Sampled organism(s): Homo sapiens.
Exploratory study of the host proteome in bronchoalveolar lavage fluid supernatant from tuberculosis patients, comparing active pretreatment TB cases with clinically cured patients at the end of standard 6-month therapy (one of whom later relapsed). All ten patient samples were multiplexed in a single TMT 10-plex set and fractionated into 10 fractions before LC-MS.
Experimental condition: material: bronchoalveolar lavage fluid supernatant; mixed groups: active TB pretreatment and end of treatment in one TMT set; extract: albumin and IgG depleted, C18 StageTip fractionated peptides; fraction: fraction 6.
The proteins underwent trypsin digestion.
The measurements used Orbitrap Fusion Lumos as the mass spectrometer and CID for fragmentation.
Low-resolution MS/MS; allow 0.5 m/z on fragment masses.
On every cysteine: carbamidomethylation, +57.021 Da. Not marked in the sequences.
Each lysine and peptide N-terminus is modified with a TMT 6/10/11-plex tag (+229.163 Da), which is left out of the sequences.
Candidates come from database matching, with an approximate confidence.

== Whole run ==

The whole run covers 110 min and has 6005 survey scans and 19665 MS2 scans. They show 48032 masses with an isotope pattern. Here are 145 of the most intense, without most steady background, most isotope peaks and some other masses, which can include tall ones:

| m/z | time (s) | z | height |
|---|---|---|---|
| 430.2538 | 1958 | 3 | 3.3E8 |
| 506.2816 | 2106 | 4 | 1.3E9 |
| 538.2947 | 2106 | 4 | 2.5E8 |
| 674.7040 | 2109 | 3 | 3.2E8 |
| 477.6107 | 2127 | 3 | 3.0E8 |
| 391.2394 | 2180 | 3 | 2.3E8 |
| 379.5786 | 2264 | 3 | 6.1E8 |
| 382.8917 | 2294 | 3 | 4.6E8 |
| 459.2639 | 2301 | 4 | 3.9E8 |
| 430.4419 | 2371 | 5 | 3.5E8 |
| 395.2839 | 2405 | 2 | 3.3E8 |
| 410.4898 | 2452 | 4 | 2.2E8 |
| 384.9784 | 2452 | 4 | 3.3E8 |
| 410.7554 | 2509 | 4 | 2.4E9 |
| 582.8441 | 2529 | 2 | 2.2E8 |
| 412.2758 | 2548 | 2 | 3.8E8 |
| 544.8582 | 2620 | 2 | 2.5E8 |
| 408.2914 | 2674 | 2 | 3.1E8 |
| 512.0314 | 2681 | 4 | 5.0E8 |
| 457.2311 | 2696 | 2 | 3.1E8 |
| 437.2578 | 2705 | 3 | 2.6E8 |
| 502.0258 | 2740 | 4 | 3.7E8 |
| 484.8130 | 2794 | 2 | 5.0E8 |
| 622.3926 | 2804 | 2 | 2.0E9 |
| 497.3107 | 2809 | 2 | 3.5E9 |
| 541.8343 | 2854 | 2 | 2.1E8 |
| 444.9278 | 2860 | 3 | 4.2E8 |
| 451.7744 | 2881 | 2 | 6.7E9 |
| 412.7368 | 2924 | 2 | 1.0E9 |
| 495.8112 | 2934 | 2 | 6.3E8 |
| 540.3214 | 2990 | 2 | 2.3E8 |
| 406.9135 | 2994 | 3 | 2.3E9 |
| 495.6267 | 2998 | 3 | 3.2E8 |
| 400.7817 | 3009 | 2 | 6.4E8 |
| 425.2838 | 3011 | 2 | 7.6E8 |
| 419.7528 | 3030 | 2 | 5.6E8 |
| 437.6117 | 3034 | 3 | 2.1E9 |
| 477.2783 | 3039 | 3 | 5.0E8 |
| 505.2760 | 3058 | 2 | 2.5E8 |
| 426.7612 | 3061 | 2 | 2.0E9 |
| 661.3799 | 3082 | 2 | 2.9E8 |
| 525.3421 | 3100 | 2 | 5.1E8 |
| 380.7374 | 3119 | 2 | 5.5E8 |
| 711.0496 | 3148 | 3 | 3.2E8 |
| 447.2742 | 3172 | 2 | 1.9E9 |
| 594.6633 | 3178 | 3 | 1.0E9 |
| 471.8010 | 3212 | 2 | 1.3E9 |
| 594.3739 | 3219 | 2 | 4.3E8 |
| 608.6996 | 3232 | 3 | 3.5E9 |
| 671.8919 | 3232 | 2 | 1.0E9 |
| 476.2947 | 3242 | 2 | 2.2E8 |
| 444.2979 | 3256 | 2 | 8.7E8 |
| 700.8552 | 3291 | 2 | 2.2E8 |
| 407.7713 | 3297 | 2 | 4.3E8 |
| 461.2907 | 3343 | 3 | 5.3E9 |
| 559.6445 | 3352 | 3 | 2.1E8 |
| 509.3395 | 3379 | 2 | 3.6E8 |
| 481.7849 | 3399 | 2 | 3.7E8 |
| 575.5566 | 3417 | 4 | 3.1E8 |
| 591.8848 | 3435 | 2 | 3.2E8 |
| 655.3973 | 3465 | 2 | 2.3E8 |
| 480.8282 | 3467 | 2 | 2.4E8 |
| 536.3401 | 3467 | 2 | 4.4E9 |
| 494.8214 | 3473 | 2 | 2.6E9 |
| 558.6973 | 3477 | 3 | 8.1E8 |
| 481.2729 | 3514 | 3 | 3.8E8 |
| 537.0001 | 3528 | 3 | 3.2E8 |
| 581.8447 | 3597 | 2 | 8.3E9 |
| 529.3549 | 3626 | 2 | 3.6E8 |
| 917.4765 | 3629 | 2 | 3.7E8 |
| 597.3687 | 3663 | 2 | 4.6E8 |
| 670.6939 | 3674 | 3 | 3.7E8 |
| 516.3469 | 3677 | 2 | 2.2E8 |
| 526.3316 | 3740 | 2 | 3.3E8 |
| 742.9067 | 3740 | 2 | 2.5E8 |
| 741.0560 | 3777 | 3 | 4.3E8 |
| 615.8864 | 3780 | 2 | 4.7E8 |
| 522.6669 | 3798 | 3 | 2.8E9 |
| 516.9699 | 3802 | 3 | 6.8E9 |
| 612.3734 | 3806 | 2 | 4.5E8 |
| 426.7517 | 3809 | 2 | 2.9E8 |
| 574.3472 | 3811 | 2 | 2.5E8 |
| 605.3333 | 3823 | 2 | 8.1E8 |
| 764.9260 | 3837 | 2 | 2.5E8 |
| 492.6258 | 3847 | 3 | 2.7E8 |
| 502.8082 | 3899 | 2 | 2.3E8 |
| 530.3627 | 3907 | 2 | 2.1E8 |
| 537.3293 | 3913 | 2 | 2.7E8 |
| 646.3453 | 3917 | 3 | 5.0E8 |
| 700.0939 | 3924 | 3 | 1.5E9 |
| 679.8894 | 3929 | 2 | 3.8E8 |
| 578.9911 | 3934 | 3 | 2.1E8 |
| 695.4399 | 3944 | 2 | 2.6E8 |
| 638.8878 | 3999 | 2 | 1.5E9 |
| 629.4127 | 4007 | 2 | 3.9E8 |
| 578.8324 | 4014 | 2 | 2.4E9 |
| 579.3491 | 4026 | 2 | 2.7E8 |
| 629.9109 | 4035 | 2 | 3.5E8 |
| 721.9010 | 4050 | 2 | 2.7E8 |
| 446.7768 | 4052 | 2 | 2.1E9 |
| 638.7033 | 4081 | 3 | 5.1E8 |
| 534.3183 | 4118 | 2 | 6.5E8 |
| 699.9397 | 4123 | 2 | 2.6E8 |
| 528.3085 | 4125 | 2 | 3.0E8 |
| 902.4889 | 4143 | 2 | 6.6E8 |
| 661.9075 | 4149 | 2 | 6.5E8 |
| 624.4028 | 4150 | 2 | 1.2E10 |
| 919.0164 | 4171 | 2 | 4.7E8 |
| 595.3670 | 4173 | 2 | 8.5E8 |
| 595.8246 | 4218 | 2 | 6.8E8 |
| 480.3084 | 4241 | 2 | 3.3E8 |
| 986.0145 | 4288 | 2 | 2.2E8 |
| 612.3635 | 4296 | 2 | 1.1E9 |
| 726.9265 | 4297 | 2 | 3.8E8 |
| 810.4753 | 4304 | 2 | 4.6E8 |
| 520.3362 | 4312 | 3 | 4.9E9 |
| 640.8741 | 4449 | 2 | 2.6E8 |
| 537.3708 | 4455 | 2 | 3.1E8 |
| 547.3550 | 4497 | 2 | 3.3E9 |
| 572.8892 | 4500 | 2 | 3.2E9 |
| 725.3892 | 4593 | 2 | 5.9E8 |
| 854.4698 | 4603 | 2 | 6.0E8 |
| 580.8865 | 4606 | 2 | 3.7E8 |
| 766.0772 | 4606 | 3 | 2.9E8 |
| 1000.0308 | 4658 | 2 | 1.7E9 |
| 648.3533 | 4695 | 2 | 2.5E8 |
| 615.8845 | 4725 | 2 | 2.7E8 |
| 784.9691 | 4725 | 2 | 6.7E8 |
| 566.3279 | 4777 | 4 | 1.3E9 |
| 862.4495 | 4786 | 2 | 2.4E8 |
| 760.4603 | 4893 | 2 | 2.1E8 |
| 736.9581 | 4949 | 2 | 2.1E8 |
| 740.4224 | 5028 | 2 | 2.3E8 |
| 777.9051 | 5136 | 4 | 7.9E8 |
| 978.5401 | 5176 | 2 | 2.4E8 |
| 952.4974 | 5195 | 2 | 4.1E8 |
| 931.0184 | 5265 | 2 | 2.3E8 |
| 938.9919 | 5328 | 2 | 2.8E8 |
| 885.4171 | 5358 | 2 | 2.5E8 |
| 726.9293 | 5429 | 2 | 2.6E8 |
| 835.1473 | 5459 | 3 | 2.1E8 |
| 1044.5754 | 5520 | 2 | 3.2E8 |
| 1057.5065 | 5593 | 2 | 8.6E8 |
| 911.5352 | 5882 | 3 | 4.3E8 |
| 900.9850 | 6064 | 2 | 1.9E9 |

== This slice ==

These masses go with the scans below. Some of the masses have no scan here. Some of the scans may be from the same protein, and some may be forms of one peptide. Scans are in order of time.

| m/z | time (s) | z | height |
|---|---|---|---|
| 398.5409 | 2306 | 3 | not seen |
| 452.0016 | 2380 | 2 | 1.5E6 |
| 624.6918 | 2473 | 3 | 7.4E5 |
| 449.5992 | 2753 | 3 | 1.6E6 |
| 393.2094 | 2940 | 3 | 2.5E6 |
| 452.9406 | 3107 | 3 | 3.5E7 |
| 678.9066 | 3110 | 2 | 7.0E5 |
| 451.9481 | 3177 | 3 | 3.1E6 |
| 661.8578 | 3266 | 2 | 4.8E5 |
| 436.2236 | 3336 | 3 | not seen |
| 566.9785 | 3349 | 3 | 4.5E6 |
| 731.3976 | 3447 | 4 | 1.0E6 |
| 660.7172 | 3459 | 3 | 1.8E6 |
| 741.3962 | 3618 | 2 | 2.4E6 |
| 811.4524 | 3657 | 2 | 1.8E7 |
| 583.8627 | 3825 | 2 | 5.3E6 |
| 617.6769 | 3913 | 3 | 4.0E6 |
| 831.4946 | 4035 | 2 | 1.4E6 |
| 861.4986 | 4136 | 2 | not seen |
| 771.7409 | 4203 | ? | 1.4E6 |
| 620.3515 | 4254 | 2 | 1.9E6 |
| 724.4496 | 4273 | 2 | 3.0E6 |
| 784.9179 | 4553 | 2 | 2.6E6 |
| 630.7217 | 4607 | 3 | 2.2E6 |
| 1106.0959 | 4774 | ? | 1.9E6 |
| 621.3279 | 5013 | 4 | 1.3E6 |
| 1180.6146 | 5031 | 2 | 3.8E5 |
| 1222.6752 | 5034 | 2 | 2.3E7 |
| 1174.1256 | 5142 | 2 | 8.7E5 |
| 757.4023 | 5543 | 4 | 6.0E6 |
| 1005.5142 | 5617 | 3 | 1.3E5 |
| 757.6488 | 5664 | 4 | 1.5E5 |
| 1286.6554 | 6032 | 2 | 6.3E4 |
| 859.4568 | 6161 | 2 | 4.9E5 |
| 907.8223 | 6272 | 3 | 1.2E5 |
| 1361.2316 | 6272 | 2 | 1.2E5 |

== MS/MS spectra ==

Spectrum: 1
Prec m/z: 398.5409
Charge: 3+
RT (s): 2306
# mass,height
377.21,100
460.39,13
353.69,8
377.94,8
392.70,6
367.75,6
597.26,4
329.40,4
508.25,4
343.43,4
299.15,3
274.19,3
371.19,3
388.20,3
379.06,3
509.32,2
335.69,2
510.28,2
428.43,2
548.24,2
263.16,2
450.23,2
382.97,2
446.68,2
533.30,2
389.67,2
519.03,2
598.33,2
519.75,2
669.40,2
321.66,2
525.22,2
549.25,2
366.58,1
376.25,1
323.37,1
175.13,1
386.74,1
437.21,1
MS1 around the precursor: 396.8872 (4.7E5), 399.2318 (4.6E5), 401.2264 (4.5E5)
Putative peptide: YGM[+15.9949]HWVR - 85%
Protein: Immunoglobulin heavy variable 3-30-5 (IGHV3-30-5, P0DP03) (or a close relative)
Peak assignments: {"y2": 274.19, "y3": 460.39, "b2": 450.23, "b4++": 367.75}

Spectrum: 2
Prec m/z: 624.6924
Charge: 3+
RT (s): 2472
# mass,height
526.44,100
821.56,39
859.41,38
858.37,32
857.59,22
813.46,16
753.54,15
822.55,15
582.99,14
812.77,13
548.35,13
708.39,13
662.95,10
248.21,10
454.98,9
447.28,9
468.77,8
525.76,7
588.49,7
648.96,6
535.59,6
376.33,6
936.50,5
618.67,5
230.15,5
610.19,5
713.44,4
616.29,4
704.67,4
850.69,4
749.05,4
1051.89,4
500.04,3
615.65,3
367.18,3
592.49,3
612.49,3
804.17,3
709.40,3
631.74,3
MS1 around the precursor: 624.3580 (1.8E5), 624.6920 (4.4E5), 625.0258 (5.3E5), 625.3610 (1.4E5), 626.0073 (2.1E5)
Putative peptide: HARLNAALAT[+79.9663]PAK - 45%
Protein: Midasin (MDN1, Q9NU22), if the peptide is right
Peak assignments: {"y1": 376.33, "y2": 447.28, "y12++": 753.54, "b1": 367.18, "b5": 821.56, "b11++": 713.44, "b12++": 749.05, "y4-NH3": 708.39, "b10-H3PO4++": 616.29, "y8++ or y3-H2O": 526.44, "y4-NH3 iso1": 709.40, "b5 iso1": 822.55}

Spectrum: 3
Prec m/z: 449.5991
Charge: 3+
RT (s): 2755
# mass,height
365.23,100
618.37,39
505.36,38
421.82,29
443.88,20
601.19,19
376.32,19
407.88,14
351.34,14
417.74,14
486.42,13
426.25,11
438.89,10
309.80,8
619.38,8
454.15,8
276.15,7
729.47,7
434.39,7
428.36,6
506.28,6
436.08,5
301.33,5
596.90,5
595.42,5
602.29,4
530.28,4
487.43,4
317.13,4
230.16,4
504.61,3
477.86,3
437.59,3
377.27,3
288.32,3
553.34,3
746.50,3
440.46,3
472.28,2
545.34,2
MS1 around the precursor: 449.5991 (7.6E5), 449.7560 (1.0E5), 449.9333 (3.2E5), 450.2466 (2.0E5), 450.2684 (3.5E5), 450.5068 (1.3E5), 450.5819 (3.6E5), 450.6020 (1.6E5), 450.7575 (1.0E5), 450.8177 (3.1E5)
Putative peptide: SHFQIEK - 99%
Protein: Aldo-keto reductase family 1 member B10 (AKR1B10, O60218)
Peak assignments: {"y1": 376.32, "y2": 505.36, "y3": 618.37, "y3++": 309.80, "y4": 746.50, "b1": 317.13, "b2": 454.15, "b3": 601.19, "b4++": 365.23, "b5++": 421.82, "b6++": 486.42, "a2": 426.25, "precursor-H2O+++": 443.88, "y1 iso1": 377.27, "y2 iso1": 506.28, "b3 iso1": 602.29, "y3 iso1": 619.38}

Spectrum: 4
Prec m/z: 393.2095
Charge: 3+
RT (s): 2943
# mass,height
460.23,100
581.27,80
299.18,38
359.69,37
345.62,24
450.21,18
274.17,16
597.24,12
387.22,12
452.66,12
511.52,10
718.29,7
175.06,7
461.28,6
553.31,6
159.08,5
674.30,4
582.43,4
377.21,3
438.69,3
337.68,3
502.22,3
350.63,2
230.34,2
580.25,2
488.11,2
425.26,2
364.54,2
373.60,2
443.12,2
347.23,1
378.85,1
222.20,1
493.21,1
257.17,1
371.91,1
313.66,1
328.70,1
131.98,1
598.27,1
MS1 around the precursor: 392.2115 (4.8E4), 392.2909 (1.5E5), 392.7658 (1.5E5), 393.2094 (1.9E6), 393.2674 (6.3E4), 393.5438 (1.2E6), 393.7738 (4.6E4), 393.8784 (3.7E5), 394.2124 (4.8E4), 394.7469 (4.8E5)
Against scan 1, this peptide measures about 15.99 Da lighter. Shared peaks include that scan's b2, y2 and y3. Shifted by that mass, divided by the ion's charge: scan 1's b4++ to 359.69.
Putative peptide: YGMHWVR - 99%
Protein: Immunoglobulin heavy variable 3-30-5 (IGHV3-30-5, P0DP03) (or a close relative)
Peak assignments: {"y1": 175.06, "y2": 274.17, "y3": 460.23, "y4": 597.24, "y4++": 299.18, "b2": 450.21, "b3": 581.27, "b4": 718.29, "b4++": 359.69, "b5++": 452.66, "b6++": 502.22, "b4-H2O++": 350.63, "a3": 553.31, "precursor-H2O+++": 387.22, "immonium W": 159.08, "y3 iso1": 461.28, "b3 iso1": 582.43, "y4 iso1": 598.27}

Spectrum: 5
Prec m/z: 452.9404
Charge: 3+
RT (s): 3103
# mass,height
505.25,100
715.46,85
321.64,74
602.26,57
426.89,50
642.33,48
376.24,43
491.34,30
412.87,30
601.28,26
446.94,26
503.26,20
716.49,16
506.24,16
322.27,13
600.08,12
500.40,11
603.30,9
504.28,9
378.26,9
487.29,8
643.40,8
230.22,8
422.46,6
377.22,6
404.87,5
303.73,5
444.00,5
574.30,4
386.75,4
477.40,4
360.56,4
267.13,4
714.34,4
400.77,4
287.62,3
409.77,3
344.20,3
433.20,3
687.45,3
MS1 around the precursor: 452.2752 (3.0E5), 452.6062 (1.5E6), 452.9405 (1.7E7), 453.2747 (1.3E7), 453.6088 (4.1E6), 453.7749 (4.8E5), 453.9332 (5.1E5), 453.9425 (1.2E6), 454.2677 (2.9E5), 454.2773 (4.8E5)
Putative peptide: LCVLHEK - 85%
Peak assignments: {"y1": 376.24, "y2": 505.25, "y3": 642.33, "y3++": 321.64, "y4++": 378.26, "b2": 503.26, "b3": 602.26, "b4": 715.46, "b5++": 426.89, "b6++": 491.34, "y2-H2O": 487.29, "a3": 574.30, "precursor-H2O+++": 446.94, "y1 iso1": 377.22, "b2 iso1": 504.28, "y2 iso1": 506.24, "b3 iso1": 603.30, "y3 iso1": 643.40, "b4 iso1": 716.49}

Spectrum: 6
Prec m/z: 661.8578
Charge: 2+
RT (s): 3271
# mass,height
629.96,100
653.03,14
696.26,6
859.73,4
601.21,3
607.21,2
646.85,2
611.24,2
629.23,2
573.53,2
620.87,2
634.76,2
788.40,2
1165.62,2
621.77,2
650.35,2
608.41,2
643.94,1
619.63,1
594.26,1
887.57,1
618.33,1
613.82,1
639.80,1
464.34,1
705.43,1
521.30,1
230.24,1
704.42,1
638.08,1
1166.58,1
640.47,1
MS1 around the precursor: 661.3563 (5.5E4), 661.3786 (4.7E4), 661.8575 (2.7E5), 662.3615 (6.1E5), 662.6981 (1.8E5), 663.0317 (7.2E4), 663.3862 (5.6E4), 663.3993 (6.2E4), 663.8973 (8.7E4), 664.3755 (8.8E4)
Putative peptide: SFGPAVVM[+15.9949]NR - 90%
Protein: Aquaporin-5 (AQP5, P55064)
Peak assignments: {"precursor-H2O++": 653.03}

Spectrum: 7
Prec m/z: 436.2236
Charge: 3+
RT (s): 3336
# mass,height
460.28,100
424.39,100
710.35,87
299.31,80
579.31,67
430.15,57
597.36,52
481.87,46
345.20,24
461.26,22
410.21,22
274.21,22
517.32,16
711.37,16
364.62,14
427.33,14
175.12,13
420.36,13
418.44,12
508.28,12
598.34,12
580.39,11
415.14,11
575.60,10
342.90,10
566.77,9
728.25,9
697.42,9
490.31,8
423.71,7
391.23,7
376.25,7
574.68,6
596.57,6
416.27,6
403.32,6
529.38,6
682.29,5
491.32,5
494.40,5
Putative peptide: DYAMHWVR - 99%
Protein: Immunoglobulin heavy variable 3-43D (IGHV3-43D, P0DP04) (or a close relative)
Peak assignments: {"y1": 175.12, "y2": 274.21, "y3": 460.28, "y4": 597.36, "y4++": 299.31, "y5": 728.25, "y5++": 364.62, "y7++": 481.87, "b1": 345.20, "b2": 508.28, "b3": 579.31, "b4": 710.35, "b5++": 424.39, "b6++": 517.32, "b7++": 566.77, "y6-H2O++": 391.23, "b2-H2O": 490.31, "precursor-H2O+++": 430.15, "y3 iso1": 461.26, "b3 iso1": 580.39, "y4 iso1": 598.34, "b4 iso1": 711.37}

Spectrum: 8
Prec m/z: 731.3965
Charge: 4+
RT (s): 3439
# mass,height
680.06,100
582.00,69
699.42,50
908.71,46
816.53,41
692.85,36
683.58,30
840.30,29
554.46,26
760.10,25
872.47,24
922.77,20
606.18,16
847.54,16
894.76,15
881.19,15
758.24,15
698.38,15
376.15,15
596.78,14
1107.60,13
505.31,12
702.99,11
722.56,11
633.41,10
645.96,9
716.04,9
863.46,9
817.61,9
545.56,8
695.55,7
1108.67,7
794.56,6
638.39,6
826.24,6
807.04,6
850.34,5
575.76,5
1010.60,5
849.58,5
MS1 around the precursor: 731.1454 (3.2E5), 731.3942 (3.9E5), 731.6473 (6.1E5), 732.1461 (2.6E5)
Putative peptide: YKPVTN[+0.9840]QVECHPYLTQEK - 90%
Protein: Aldo-keto reductase family 1 member B10 (AKR1B10, O60218) (or a close relative)
Peak assignments: {"y2": 505.31, "y3": 633.41, "y6": 1010.60, "y7": 1107.60, "y7++": 554.46, "y9++": 702.99, "y12++": 881.19, "b6++": 582.00, "b7++": 645.96, "b8++": 695.55, "b9++": 760.10, "b10++": 840.30, "b11++": 908.71, "b11+++": 606.18, "b12+++": 638.39, "b16+++": 807.04, "a2": 722.56, "y1 or b2++": 376.15, "y15+++ or b13+++": 692.85, "y5 or b3": 847.54, "y7 iso1": 1108.67}

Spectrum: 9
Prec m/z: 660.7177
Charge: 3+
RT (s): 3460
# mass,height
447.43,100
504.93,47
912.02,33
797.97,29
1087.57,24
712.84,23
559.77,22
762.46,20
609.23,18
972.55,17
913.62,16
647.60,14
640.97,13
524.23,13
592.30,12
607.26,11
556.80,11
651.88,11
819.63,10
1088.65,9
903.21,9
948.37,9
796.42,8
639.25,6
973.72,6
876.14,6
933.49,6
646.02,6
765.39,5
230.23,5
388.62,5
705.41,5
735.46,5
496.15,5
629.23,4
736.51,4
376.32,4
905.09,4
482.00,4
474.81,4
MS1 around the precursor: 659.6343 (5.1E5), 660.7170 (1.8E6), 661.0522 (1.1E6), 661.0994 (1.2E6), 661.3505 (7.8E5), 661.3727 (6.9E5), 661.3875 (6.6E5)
Putative peptide: INSITVDN[+0.9840]CKK - 98%
Protein: Adenylyl cyclase-associated protein 1 (CAP1, Q01518)
Peak assignments: {"y1": 376.32, "y3++": 447.43, "y4++": 504.93, "y9++": 762.46, "y10++": 819.63, "b7": 972.55, "b8": 1087.57, "b7 iso1": 973.72, "b8 iso1": 1088.65}

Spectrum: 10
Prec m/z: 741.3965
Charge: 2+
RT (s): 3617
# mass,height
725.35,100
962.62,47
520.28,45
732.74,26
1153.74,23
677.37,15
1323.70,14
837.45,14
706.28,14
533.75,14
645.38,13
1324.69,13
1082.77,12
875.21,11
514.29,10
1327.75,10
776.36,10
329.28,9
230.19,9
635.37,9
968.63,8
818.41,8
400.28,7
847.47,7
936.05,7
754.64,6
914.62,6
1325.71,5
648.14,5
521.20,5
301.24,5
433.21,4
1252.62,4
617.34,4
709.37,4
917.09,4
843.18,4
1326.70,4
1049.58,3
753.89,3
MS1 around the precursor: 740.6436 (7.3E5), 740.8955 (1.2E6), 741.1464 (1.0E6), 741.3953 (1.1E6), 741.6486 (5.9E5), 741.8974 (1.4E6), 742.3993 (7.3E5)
Putative peptide: VANMMADSGK - 99%
Protein: Phospholipase B-like 1 (PLBD1, Q6P4A8)
Peak assignments: {"y2": 433.21, "y3": 520.28, "y4": 635.37, "y5": 706.28, "y6": 837.45, "y7": 968.63, "y8": 1082.77, "y9": 1153.74, "b1": 329.28, "b2": 400.28, "b3": 514.29, "b4": 645.38, "b5": 776.36, "b6": 847.47, "b7": 962.62, "b8": 1049.58, "a1": 301.24, "precursor-H2O++": 732.74, "y3 iso1": 521.20}

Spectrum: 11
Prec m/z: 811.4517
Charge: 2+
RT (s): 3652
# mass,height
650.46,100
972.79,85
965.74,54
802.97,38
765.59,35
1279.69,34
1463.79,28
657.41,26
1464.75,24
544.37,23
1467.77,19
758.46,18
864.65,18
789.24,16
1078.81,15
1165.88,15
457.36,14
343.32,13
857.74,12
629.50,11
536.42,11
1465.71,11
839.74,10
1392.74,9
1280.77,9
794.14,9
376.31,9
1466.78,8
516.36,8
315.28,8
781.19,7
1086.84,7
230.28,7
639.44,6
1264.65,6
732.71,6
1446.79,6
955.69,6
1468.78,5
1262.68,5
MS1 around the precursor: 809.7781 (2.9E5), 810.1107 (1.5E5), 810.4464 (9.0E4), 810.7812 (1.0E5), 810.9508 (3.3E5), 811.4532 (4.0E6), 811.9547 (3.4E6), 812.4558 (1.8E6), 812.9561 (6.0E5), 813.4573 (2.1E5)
Putative peptide: INSITVDNCK - 99%
Protein: Adenylyl cyclase-associated protein 1 (CAP1, Q01518)
Peak assignments: {"y1": 376.31, "y2": 536.42, "y3": 650.46, "y4": 765.59, "y5": 864.65, "y6": 965.74, "y7": 1078.81, "y8": 1165.88, "y9": 1279.69, "b1": 343.32, "b2": 457.36, "b3": 544.37, "b4": 657.41, "b5": 758.46, "b6": 857.74, "b7": 972.79, "b8": 1086.84, "y9-NH3": 1262.68, "b4-H2O": 639.44, "b6-H2O": 839.74, "b7-NH3": 955.69, "a1": 315.28, "a3": 516.36, "a4": 629.50, "y9 iso1": 1280.77}

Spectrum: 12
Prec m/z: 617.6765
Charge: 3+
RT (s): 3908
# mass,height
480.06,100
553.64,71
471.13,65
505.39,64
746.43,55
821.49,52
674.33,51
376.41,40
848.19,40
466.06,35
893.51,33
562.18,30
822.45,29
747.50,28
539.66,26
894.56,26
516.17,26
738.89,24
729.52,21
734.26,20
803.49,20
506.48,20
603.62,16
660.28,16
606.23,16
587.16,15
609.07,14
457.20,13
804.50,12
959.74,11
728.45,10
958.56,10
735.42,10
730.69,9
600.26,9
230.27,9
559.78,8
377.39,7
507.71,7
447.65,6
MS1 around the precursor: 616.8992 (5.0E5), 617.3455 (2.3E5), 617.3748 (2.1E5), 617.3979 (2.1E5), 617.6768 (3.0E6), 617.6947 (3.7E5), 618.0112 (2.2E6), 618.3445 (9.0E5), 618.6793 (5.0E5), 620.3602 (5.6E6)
Relative to scan 3, the neutral mass is about 504.23 Da heavier. The peaks in common include that scan's y1, y2 and y4. Shifted by that mass, divided by the ion's charge: that scan's b1 to 821.49 (b6 here), b2 to 958.56 (b7 here), b5++ to 674.33 (b10++ here).
Putative peptide: GVSNFSHFQIEK - 99%
Protein: Aldo-keto reductase family 1 member B10 (AKR1B10, O60218)
Peak assignments: {"y1": 376.41, "y2": 505.39, "y4": 746.43, "y5": 893.51, "y5++": 447.65, "y6++": 516.17, "y7++": 559.78, "b4": 587.16, "b5": 734.26, "b6": 821.49, "b7": 958.56, "b7++": 480.06, "b8++": 553.64, "b10++": 674.33, "y4-H2O": 728.45, "b6-H2O": 803.49, "b11-H2O++ or y4-NH3": 729.52, "y1 iso1": 377.39, "y2 iso1": 506.48, "b5 iso1": 735.42, "y4 iso1": 747.50, "b6-H2O iso1": 804.50, "b6 iso1": 822.45}

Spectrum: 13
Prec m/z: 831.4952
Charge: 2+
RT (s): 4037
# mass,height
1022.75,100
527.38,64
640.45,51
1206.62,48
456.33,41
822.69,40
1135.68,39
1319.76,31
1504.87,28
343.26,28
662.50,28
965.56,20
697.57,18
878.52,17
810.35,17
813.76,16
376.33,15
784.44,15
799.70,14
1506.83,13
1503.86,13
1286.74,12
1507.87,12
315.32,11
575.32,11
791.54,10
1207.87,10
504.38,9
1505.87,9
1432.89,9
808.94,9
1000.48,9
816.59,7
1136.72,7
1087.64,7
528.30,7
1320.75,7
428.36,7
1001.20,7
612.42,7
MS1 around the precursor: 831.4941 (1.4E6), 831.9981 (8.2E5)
Putative peptide: LIAIGSSESAQK - 99%
Protein: N(G),N(G)-dimethylarginine dimethylaminohydrolase 1 (DDAH1, O94760)
Peak assignments: {"y1": 376.33, "y2": 504.38, "y3": 575.32, "y4": 662.50, "y5": 791.54, "y6": 878.52, "y7": 965.56, "y8": 1022.75, "y9": 1135.68, "y10": 1206.62, "y11": 1319.76, "b1": 343.26, "b2": 456.33, "b3": 527.38, "b4": 640.45, "b5": 697.57, "b6": 784.44, "b8": 1000.48, "b9": 1087.64, "b11": 1286.74, "a1": 315.32, "a2": 428.36, "a4": 612.42, "precursor-H2O++": 822.69, "b3 iso1": 528.30, "y9 iso1": 1136.72, "y11 iso1": 1320.75}

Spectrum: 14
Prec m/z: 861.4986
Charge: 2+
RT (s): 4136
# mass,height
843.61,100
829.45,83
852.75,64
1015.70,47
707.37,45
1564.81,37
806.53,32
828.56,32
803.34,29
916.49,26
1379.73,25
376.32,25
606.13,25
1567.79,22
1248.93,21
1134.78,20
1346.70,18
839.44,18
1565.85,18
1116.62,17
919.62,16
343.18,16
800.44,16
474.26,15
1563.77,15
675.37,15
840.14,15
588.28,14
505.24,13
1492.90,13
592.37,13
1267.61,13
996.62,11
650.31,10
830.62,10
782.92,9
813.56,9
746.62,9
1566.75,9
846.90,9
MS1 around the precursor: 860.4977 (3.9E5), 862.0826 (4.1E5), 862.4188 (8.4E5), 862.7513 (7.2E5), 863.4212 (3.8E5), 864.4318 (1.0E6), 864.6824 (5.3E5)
Putative peptide: LMNSQLVTTEK - 99%
Protein: Beta-galactoside alpha-2,6-sialyltransferase 1 (ST6GAL1, P15907)
Peak assignments: {"y1": 376.32, "y2": 505.24, "y3": 606.13, "y4": 707.37, "y5": 806.53, "y6": 919.62, "y8": 1134.78, "y9": 1248.93, "y10": 1379.73, "b1": 343.18, "b2": 474.26, "b3": 588.28, "b4": 675.37, "b5": 803.34, "b6": 916.49, "b7": 1015.70, "b8": 1116.62, "b10": 1346.70, "precursor-H2O++": 852.75}

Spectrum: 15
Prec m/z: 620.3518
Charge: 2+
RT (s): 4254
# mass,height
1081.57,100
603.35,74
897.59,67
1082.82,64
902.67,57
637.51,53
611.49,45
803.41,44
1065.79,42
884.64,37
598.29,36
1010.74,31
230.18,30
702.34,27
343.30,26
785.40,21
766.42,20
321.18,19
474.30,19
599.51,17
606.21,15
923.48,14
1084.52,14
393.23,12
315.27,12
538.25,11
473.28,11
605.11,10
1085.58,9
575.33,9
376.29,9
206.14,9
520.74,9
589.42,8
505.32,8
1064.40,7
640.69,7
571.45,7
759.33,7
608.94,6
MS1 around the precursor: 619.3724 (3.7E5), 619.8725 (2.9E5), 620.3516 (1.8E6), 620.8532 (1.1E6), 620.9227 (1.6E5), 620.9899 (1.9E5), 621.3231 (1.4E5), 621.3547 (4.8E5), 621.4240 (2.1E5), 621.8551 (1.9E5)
Putative peptide: LMEVTVYR - 99%
Protein: Transmembrane glycoprotein NMB (GPNMB, Q14956)
Peak assignments: {"y4": 538.25, "y5": 637.51, "y6": 766.42, "y7": 897.59, "b1": 343.30, "b2": 474.30, "b3": 603.35, "b4": 702.34, "b5": 803.41, "b6": 902.67, "b7": 1065.79, "y2-NH3": 321.18, "b5-H2O": 785.40, "a1": 315.27, "a3": 575.33, "precursor-H2O++": 611.49}

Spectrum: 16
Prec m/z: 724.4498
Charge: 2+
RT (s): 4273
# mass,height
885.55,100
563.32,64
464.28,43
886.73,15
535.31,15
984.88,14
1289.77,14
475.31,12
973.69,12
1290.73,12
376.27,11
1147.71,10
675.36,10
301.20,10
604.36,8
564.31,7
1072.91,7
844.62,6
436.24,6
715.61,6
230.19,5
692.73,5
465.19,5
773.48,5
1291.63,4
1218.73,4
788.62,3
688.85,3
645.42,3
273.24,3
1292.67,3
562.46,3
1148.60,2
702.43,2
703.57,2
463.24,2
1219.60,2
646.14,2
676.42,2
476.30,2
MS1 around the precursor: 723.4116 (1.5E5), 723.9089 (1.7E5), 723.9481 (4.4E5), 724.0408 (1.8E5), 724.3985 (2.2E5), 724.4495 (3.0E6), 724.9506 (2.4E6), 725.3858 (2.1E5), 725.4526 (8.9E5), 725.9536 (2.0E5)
Putative peptide: AYVPIAQ[+0.9840]VK - 99%
Protein: Transmembrane glycoprotein NMB (GPNMB, Q14956)
Peak assignments: {"y1": 376.27, "y2": 475.31, "y3": 604.36, "y4": 675.36, "y5": 788.62, "y6": 885.55, "y8": 1147.71, "b1": 301.20, "b2": 464.28, "b3": 563.32, "b5": 773.48, "b6": 844.62, "b7": 973.69, "a1": 273.24, "a2": 436.24, "a3": 535.31, "precursor-H2O++": 715.61, "b2 iso1": 465.19, "y2 iso1": 476.30, "b3 iso1": 564.31, "y4 iso1": 676.42, "y6 iso1": 886.73, "y8 iso1": 1148.60}

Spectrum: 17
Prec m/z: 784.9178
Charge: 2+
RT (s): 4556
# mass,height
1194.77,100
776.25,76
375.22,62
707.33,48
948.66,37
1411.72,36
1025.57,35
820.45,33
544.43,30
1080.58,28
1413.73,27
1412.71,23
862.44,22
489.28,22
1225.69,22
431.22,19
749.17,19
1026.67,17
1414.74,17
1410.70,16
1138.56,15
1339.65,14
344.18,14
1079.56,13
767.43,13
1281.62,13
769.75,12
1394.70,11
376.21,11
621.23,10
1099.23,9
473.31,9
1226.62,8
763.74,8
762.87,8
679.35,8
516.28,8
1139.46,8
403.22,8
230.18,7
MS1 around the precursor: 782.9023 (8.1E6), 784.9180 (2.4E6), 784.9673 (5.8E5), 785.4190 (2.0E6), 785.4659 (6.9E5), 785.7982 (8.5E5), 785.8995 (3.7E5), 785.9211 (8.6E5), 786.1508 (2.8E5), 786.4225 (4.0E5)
Putative peptide: NSLYLQMN[+0.9840]SLR - 99%
Protein: Immunoglobulin heavy variable 3-43D (IGHV3-43D, P0DP04) (or a close relative)
Peak assignments: {"y3": 375.22, "y5": 621.23, "y7": 862.44, "y8": 1025.57, "y9": 1138.56, "y10": 1225.69, "b1": 344.18, "b2": 431.22, "b3": 544.43, "b4": 707.33, "b5": 820.45, "b6": 948.66, "b7": 1079.56, "b8": 1194.77, "b9": 1281.62, "b10": 1394.70, "y4-NH3": 473.31, "a2": 403.22, "a3": 516.28, "a4": 679.35, "precursor-H2O++": 776.25, "y3 iso1": 376.21, "y8 iso1": 1026.67, "y9 iso1": 1139.46, "y10 iso1": 1226.62}

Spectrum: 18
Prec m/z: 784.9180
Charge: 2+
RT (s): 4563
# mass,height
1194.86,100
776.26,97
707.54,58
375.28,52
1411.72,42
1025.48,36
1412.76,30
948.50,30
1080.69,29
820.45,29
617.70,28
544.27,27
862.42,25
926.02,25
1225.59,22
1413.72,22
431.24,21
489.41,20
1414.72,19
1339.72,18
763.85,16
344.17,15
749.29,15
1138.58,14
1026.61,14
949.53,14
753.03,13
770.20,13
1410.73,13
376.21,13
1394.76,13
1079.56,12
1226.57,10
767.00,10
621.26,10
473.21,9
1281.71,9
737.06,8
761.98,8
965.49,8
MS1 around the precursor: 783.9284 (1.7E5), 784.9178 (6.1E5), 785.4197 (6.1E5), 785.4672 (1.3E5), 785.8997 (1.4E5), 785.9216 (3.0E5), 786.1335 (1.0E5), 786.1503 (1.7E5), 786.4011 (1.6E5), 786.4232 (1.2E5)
Same precursor as scan 17 and at about the same time. Shared peaks include scan 17's b7, b9, b10, y5, y7, y8, y9 and y10.
Putative peptide: NSLYLQMN[+0.9840]SLR - 99%
Protein: Immunoglobulin heavy variable 3-43D (IGHV3-43D, P0DP04) (or a close relative)
Peak assignments: {"y5": 621.26, "y6": 749.29, "y7": 862.42, "y8": 1025.48, "y9": 1138.58, "y10": 1225.59, "b1": 344.17, "b2": 431.24, "b3": 544.27, "b4": 707.54, "b5": 820.45, "b6": 948.50, "b7": 1079.56, "b9": 1281.71, "b10": 1394.76, "y4-NH3": 473.21, "y3 or y6++": 375.28, "precursor-H2O++": 776.26, "b6 iso1": 949.53, "y8 iso1": 1026.61, "y10 iso1": 1226.57}

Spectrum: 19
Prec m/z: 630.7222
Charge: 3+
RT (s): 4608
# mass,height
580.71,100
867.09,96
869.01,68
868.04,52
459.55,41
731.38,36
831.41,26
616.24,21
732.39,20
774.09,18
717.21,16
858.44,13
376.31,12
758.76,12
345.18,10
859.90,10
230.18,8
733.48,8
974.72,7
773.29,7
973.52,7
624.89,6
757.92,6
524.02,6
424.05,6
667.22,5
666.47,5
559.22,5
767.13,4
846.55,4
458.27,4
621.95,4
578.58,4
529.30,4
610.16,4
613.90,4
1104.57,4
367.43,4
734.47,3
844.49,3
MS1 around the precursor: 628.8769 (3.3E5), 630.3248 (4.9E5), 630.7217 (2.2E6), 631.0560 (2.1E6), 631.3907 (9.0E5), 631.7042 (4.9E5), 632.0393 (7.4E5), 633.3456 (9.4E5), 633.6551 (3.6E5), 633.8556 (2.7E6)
Putative peptide: DLTGDLEALKK - 99%
Protein: Rho GDP-dissociation inhibitor 2 (ARHGDIB, P52566)
Peak assignments: {"y1": 376.31, "y2++": 367.43, "y3": 846.55, "y3++": 424.05, "y4++": 459.55, "y5++": 524.02, "y6++": 580.71, "y8++": 666.47, "y9++": 717.21, "b1": 345.18, "b2": 458.27, "b3": 559.22, "b4": 616.24, "b5": 731.38, "b6": 844.49, "b7": 973.52, "b10++": 757.92, "precursor-H2O+++": 624.89, "b5 iso1": 732.39}

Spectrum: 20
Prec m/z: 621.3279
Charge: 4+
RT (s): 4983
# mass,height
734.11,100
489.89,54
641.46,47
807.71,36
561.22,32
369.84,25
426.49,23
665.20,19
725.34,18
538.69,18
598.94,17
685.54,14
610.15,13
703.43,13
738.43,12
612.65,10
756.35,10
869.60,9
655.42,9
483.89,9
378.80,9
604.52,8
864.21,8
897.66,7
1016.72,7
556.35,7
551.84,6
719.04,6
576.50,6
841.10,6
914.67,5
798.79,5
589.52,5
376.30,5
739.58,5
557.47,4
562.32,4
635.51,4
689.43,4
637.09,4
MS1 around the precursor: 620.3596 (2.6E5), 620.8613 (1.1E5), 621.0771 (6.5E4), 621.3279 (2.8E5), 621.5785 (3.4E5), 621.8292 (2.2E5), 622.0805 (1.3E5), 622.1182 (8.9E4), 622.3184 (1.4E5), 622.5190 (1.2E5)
Putative peptide: AAPSVTLFPPSSEELQANK with a calcium ion in place of two protons (+37.947 Da) (unlocalised) - 90%
Protein: Immunoglobulin lambda constant 2 (IGLC2, P0DOY2) (or a close relative)
Peak assignments: {"y1": 376.30, "y3": 561.22, "y4": 689.43, "y10++": 685.54, "y11++": 734.11, "y12++": 807.71, "y13++": 864.21, "b4": 556.35, "b5": 655.42, "b6": 756.35, "b6++": 378.80, "b7": 869.60, "b8": 1016.72, "b14++": 841.10, "b15++": 897.66, "b6-H2O": 738.43, "y11-NH3++ or y11-H2O++": 725.34, "y3 iso1": 562.32, "b6-H2O iso1": 739.58}

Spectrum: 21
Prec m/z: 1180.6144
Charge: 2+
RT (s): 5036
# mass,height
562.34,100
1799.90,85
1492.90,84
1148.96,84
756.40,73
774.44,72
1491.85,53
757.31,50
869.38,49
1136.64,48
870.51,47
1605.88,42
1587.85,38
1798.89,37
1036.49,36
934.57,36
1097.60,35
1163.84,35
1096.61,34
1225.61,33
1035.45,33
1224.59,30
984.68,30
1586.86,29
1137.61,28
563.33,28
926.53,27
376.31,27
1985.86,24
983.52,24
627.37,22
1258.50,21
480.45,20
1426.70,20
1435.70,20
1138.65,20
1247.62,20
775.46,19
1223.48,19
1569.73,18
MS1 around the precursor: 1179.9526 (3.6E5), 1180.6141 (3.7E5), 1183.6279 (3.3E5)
Putative peptide: YSFEIGGLQTTCPDSVK - 99%
Protein: Alpha-N-acetylgalactosaminide alpha-2,6-sialyltransferase 1 (ST6GALNAC1, Q9NSC7)
Peak assignments: {"y1": 376.31, "y3": 562.34, "y5": 774.44, "y6": 934.57, "y7": 1035.45, "y8": 1136.64, "y12": 1491.85, "y16++": 984.68, "b2": 480.45, "b3": 627.37, "b4": 756.40, "b5": 869.38, "b6": 926.53, "b7": 983.52, "b8": 1096.61, "b9": 1224.59, "b11": 1426.70, "b12": 1586.86, "b14": 1798.89, "y9-NH3": 1247.62, "b12-NH3": 1569.73, "y3 iso1": 563.33, "y5 iso1": 775.46, "y8 iso1": 1137.61}

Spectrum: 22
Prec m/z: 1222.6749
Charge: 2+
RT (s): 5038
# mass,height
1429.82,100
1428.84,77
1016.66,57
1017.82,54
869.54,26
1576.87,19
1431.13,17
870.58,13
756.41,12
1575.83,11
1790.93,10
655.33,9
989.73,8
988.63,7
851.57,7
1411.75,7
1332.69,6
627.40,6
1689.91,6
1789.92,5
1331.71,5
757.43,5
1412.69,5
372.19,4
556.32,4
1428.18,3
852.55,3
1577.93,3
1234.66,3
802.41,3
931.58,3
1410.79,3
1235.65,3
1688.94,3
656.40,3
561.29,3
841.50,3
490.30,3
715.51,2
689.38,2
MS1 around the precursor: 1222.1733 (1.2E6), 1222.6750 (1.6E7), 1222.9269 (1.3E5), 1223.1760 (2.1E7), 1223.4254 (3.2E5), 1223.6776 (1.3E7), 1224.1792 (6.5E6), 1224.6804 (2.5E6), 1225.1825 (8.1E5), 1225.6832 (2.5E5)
Compared with scan 20, this peptide measures about 37.95 Da lighter. Shared peaks include that scan's b4, b5, b6, b7, b8, y3 and y4.
Putative peptide: AAPSVTLFPPSSEELQANK - 99%
Protein: Immunoglobulin lambda constant 2 (IGLC2, P0DOY2) (or a close relative)
Peak assignments: {"y2": 490.30, "y3": 561.29, "y4": 689.38, "y5": 802.41, "y6": 931.58, "y9": 1234.66, "y10": 1331.71, "y11": 1428.84, "y12": 1575.83, "y13": 1688.94, "y14": 1789.92, "b2": 372.19, "b4": 556.32, "b5": 655.33, "b6": 756.41, "b7": 869.54, "b8": 1016.66, "y11-H2O": 1410.79, "y11-NH3": 1411.75, "b7-H2O": 851.57, "a5": 627.40, "a7": 841.50, "b5 iso1": 656.40, "b6 iso1": 757.43, "b7 iso1": 870.58, "y9 iso1": 1235.65, "y11-NH3 iso1": 1412.69}

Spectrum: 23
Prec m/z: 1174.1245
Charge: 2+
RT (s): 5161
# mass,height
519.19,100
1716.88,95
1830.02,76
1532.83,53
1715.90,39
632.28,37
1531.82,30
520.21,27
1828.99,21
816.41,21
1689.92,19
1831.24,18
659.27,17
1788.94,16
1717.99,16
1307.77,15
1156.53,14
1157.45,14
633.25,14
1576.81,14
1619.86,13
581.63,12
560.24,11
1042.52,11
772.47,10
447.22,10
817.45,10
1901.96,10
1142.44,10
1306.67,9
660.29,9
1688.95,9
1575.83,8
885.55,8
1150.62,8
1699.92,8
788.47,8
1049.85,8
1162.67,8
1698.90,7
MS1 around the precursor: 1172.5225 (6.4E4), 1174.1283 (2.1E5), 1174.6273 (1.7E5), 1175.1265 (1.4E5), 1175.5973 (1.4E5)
Putative peptide: SSDLPSPQGSNYLIVLGSQR - 99%
Protein: Pyridoxal kinase (PDXK, O00764)
Peak assignments: {"y4": 447.22, "y5": 560.24, "y6": 659.27, "y7": 772.47, "y8": 885.55, "y10": 1162.67, "y12": 1306.67, "y14": 1531.82, "y16": 1715.90, "y17": 1828.99, "b3": 519.19, "b4": 632.28, "b6": 816.41, "b13": 1575.83, "b14": 1688.95, "y16-NH3": 1698.90, "a6": 788.47, "b3 iso1": 520.21, "b4 iso1": 633.25, "y6 iso1": 660.29, "b6 iso1": 817.45, "y16-NH3 iso1": 1699.92}

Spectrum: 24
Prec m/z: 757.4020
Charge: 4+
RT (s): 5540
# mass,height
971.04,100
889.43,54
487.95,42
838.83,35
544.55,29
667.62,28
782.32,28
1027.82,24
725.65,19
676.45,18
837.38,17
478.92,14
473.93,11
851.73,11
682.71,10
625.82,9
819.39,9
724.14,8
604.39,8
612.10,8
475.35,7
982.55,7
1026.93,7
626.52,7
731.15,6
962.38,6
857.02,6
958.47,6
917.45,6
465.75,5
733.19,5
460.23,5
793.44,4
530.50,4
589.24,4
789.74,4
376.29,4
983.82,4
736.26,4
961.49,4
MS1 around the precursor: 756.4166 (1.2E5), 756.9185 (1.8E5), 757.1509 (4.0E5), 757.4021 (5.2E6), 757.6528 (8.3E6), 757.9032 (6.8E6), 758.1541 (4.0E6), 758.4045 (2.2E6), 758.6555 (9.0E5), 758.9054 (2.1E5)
Putative peptide: DDEFTHLYTLIVRPDNTYEVK - 99%
Protein: Calreticulin (CALR, P27797)
Peak assignments: {"y1": 376.29, "y2": 475.35, "y3": 604.39, "y6": 982.55, "y10++": 725.65, "y11++": 782.32, "y13++": 889.43, "b2": 460.23, "b3": 589.24, "b4": 736.26, "b5": 837.38, "b6++": 487.95, "b7++": 544.55, "b8++": 625.82, "b15+++": 682.71, "b19+++": 851.73, "b5-H2O": 819.39, "y12++ or b12++": 838.83}

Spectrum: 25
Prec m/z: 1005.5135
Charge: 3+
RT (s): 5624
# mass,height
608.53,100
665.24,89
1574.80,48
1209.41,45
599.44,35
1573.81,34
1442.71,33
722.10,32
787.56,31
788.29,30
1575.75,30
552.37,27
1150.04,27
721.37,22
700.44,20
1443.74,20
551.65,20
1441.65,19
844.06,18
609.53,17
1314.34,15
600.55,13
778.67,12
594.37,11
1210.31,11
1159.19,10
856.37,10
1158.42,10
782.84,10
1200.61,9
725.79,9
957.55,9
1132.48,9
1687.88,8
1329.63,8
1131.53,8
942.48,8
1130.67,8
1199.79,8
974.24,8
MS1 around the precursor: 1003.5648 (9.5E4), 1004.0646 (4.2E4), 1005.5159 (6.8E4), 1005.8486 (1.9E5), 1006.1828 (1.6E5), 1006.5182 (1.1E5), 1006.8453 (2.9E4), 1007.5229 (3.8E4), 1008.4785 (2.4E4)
Putative peptide: AHCENFNLLLPSCVEDSVTPITLR - 90%
Protein: Integrin alpha-X (ITGAX, P20702)
Peak assignments: {"y5": 599.44, "y6": 700.44, "y10": 1130.67, "y14": 1573.81, "y14++": 787.56, "y15++": 844.06, "y21++": 1209.41, "b7++": 551.65, "b8++": 608.53, "b9++": 665.24, "b10": 1441.65, "b10++": 721.37, "b18++": 1158.42, "y14-H2O++": 778.67, "b19-H2O++": 1199.79, "y5 iso1": 600.55}

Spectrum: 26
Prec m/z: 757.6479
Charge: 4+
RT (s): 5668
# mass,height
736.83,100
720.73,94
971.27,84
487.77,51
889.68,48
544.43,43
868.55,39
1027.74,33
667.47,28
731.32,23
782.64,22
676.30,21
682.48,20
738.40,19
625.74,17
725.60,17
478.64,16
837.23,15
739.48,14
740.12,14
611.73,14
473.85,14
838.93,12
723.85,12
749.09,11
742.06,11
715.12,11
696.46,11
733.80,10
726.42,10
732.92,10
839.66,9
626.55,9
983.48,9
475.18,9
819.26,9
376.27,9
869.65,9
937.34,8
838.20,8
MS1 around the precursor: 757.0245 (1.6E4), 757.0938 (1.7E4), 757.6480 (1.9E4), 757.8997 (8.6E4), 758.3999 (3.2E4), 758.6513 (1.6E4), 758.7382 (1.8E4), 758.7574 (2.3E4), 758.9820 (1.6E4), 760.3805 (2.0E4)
Relative to scan 24, this peptide measures about 0.98 Da heavier. Recurring here: scan 24's b5, b6++, b7++, b8++, y1, y11++ and y13++.
Putative peptide: DDEFTHLYTLIVRPDN[+0.9840]TYEVK - 95%
Protein: Calreticulin (CALR, P27797)
Peak assignments: {"y1": 376.27, "y5": 868.55, "y6": 983.48, "y11++": 782.64, "y13++": 889.68, "y14++": 971.27, "y15++": 1027.74, "y16+++": 731.32, "b5": 837.23, "b6++": 487.77, "b7++": 544.43, "b8++": 625.74, "b10++": 732.92, "b16+++": 720.73, "b10-H2O++": 723.85, "b9++ or y9++": 676.30, "y12++ or b12++": 838.93, "b5 iso1": 838.20, "y5 iso1": 869.65}

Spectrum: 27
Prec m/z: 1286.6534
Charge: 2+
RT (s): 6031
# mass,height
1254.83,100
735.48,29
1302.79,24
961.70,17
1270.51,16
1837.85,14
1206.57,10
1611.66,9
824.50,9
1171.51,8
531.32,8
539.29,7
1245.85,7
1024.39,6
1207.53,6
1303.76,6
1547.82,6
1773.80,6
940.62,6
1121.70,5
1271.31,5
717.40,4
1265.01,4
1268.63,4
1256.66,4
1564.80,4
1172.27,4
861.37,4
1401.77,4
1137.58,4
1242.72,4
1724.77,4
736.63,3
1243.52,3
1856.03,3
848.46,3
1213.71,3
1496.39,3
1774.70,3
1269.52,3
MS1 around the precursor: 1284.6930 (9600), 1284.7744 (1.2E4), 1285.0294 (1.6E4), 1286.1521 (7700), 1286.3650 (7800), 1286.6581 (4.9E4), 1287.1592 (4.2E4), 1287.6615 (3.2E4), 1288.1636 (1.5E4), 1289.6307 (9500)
Putative peptide: WDGEGSM[+15.9949]YVPEDLLPVYK - 99%
Protein: Pyridoxal kinase (PDXK, O00764)
Peak assignments: {"y2": 539.29, "y4": 735.48, "y5": 848.46, "y6": 961.70, "y9": 1302.79, "y10": 1401.77, "y11": 1564.80, "y14": 1856.03, "b2": 531.32, "b4": 717.40, "b6": 861.37, "b8": 1171.51, "b9": 1270.51, "b12": 1611.66, "b13": 1724.77, "b14": 1837.85, "y11-NH3": 1547.82, "y4 iso1": 736.63, "y9 iso1": 1303.76}

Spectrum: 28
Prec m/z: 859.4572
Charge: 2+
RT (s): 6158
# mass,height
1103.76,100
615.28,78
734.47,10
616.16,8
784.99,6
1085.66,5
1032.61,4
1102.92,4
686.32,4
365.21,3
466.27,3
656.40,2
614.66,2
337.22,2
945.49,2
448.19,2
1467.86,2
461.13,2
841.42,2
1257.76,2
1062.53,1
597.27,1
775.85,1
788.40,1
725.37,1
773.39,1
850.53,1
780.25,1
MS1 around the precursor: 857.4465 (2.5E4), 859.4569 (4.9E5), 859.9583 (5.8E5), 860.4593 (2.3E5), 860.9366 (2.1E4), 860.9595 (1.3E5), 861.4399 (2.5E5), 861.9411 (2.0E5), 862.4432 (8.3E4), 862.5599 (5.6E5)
Putative peptide: LTLVCESAPGPITM - 90%
Protein: Rho GDP-dissociation inhibitor 2 (ARHGDIB, P52566)
Peak assignments: {"y6": 615.28, "y7": 686.32, "b4": 656.40, "b6": 945.49, "b7": 1032.61, "b8": 1103.76, "b10": 1257.76, "b12": 1467.86, "b12++": 734.47, "b8-H2O": 1085.66, "y6 iso1": 616.16}

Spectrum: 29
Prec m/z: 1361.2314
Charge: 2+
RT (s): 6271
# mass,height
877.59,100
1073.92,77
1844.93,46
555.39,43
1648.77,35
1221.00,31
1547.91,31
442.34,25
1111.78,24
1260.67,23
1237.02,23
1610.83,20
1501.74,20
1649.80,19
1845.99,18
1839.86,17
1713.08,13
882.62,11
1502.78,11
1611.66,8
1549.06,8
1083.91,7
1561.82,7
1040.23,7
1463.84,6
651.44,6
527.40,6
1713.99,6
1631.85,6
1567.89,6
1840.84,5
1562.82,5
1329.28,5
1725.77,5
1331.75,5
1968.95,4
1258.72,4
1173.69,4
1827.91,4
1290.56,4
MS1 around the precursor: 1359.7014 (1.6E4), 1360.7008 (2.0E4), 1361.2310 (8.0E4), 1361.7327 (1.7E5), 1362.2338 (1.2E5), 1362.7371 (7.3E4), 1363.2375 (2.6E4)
Putative peptide: VLIPTEGGDFNEFPVPEQFK - 99%
Protein: Adenylyl cyclase-associated protein 1 (CAP1, Q01518)
Peak assignments: {"y3": 651.44, "y5": 877.59, "y7": 1073.92, "y8": 1221.00, "y10": 1463.84, "y11": 1610.83, "y12": 1725.77, "y14": 1839.86, "y15": 1968.95, "b2": 442.34, "b3": 555.39, "b6": 882.62, "b9": 1111.78, "b10": 1258.72, "b12": 1501.74, "b13": 1648.77, "b15": 1844.93, "y9-H2O": 1331.75, "b13-NH3": 1631.85, "b15-NH3": 1827.91, "a3": 527.40, "b12 iso1": 1502.78, "y11 iso1": 1611.66, "b13 iso1": 1649.80, "y14 iso1": 1840.84, "b15 iso1": 1845.99}

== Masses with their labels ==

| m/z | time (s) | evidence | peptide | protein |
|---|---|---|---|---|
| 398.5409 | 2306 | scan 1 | YGM[+15.9949]HWVR | IGHV3-30-5 (or a close relative) |
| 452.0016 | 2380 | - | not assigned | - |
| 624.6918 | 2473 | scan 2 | HARLNAALAT[+79.9663]PAK (only a guess) | MDN1, if the peptide is right |
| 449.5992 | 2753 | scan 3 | SHFQIEK | AKR1B10 |
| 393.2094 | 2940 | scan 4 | YGMHWVR | IGHV3-30-5 (or a close relative) |
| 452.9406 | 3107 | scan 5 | LCVLHEK | - |
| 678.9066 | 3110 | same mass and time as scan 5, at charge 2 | LCVLHEK | - |
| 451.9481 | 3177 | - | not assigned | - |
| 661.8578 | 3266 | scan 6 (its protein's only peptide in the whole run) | SFGPAVVM[+15.9949]NR | AQP5 (rests on one peptide) |
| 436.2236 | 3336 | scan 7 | DYAMHWVR | IGHV3-43D (or a close relative) |
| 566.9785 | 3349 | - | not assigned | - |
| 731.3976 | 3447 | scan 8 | YKPVTN[+0.9840]QVECHPYLTQEK | AKR1B10 (or a close relative) |
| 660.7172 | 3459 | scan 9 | INSITVDN[+0.9840]CKK | CAP1 |
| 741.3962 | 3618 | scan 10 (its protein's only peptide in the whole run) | VANMMADSGK | PLBD1 (rests on one peptide) |
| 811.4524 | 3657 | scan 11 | INSITVDNCK | CAP1 |
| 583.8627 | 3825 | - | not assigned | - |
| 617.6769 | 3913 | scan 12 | GVSNFSHFQIEK | AKR1B10 |
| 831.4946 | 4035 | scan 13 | LIAIGSSESAQK | DDAH1 |
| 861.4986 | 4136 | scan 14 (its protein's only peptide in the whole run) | LMNSQLVTTEK | ST6GAL1 (rests on one peptide) |
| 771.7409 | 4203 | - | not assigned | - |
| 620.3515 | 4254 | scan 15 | LMEVTVYR | GPNMB |
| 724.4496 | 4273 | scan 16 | AYVPIAQ[+0.9840]VK | GPNMB |
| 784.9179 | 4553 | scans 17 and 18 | NSLYLQMN[+0.9840]SLR | IGHV3-43D (or a close relative) |
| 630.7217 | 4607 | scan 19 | DLTGDLEALKK | ARHGDIB |
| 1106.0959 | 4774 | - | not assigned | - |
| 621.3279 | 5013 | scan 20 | AAPSVTLFPPSSEELQANK with a calcium ion in place of two protons (+37.947 Da); the site is not settled | IGLC2 (or a close relative) |
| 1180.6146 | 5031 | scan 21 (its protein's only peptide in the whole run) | YSFEIGGLQTTCPDSVK | ST6GALNAC1 (rests on one peptide) |
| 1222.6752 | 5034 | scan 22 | AAPSVTLFPPSSEELQANK | IGLC2 (or a close relative) |
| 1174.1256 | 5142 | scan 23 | SSDLPSPQGSNYLIVLGSQR | PDXK |
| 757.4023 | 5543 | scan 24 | DDEFTHLYTLIVRPDNTYEVK | CALR |
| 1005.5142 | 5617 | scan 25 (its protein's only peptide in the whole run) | AHCENFNLLLPSCVEDSVTPITLR | ITGAX (rests on one peptide) |
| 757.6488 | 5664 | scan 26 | DDEFTHLYTLIVRPDN[+0.9840]TYEVK | CALR |
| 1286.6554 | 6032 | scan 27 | WDGEGSM[+15.9949]YVPEDLLPVYK | PDXK |
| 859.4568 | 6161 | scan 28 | LTLVCESAPGPITM | ARHGDIB |
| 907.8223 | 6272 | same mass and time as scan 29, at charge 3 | VLIPTEGGDFNEFPVPEQFK | CAP1 |
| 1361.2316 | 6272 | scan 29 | VLIPTEGGDFNEFPVPEQFK | CAP1 |

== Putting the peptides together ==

- Scans 3, 8 and 12: 3 peptides of Aldo-keto reductase family 1 member B10 (AKR1B10, O60218). These scans cover residues 158-169 and 178-195 of its 316 residues. 1 of the peptides could also come from a close relative.
- Scans 7, 17 and 18: 2 peptides of Immunoglobulin heavy variable 3-43D (IGHV3-43D, P0DP04). These scans cover residues 50-57 and 96-106 of its 118 residues. Each could also come from a close relative.
- Scans 9, 11 and 29: 3 peptides of Adenylyl cyclase-associated protein 1 (CAP1, Q01518). These scans cover residues 367-377 and 439-458 of its 475 residues.
- Scans 15 and 16: 2 peptides of Transmembrane glycoprotein NMB (GPNMB, Q14956). These scans cover residues 207-214 and 219-227 of its 572 residues.
- Scans 19 and 28: 2 peptides of Rho GDP-dissociation inhibitor 2 (ARHGDIB, P52566). These scans cover residues 72-96 of its 201 residues.
- Scans 23 and 27: 2 peptides of Pyridoxal kinase (PDXK, O00764). These scans cover residues 120-137 and 187-206 of its 312 residues.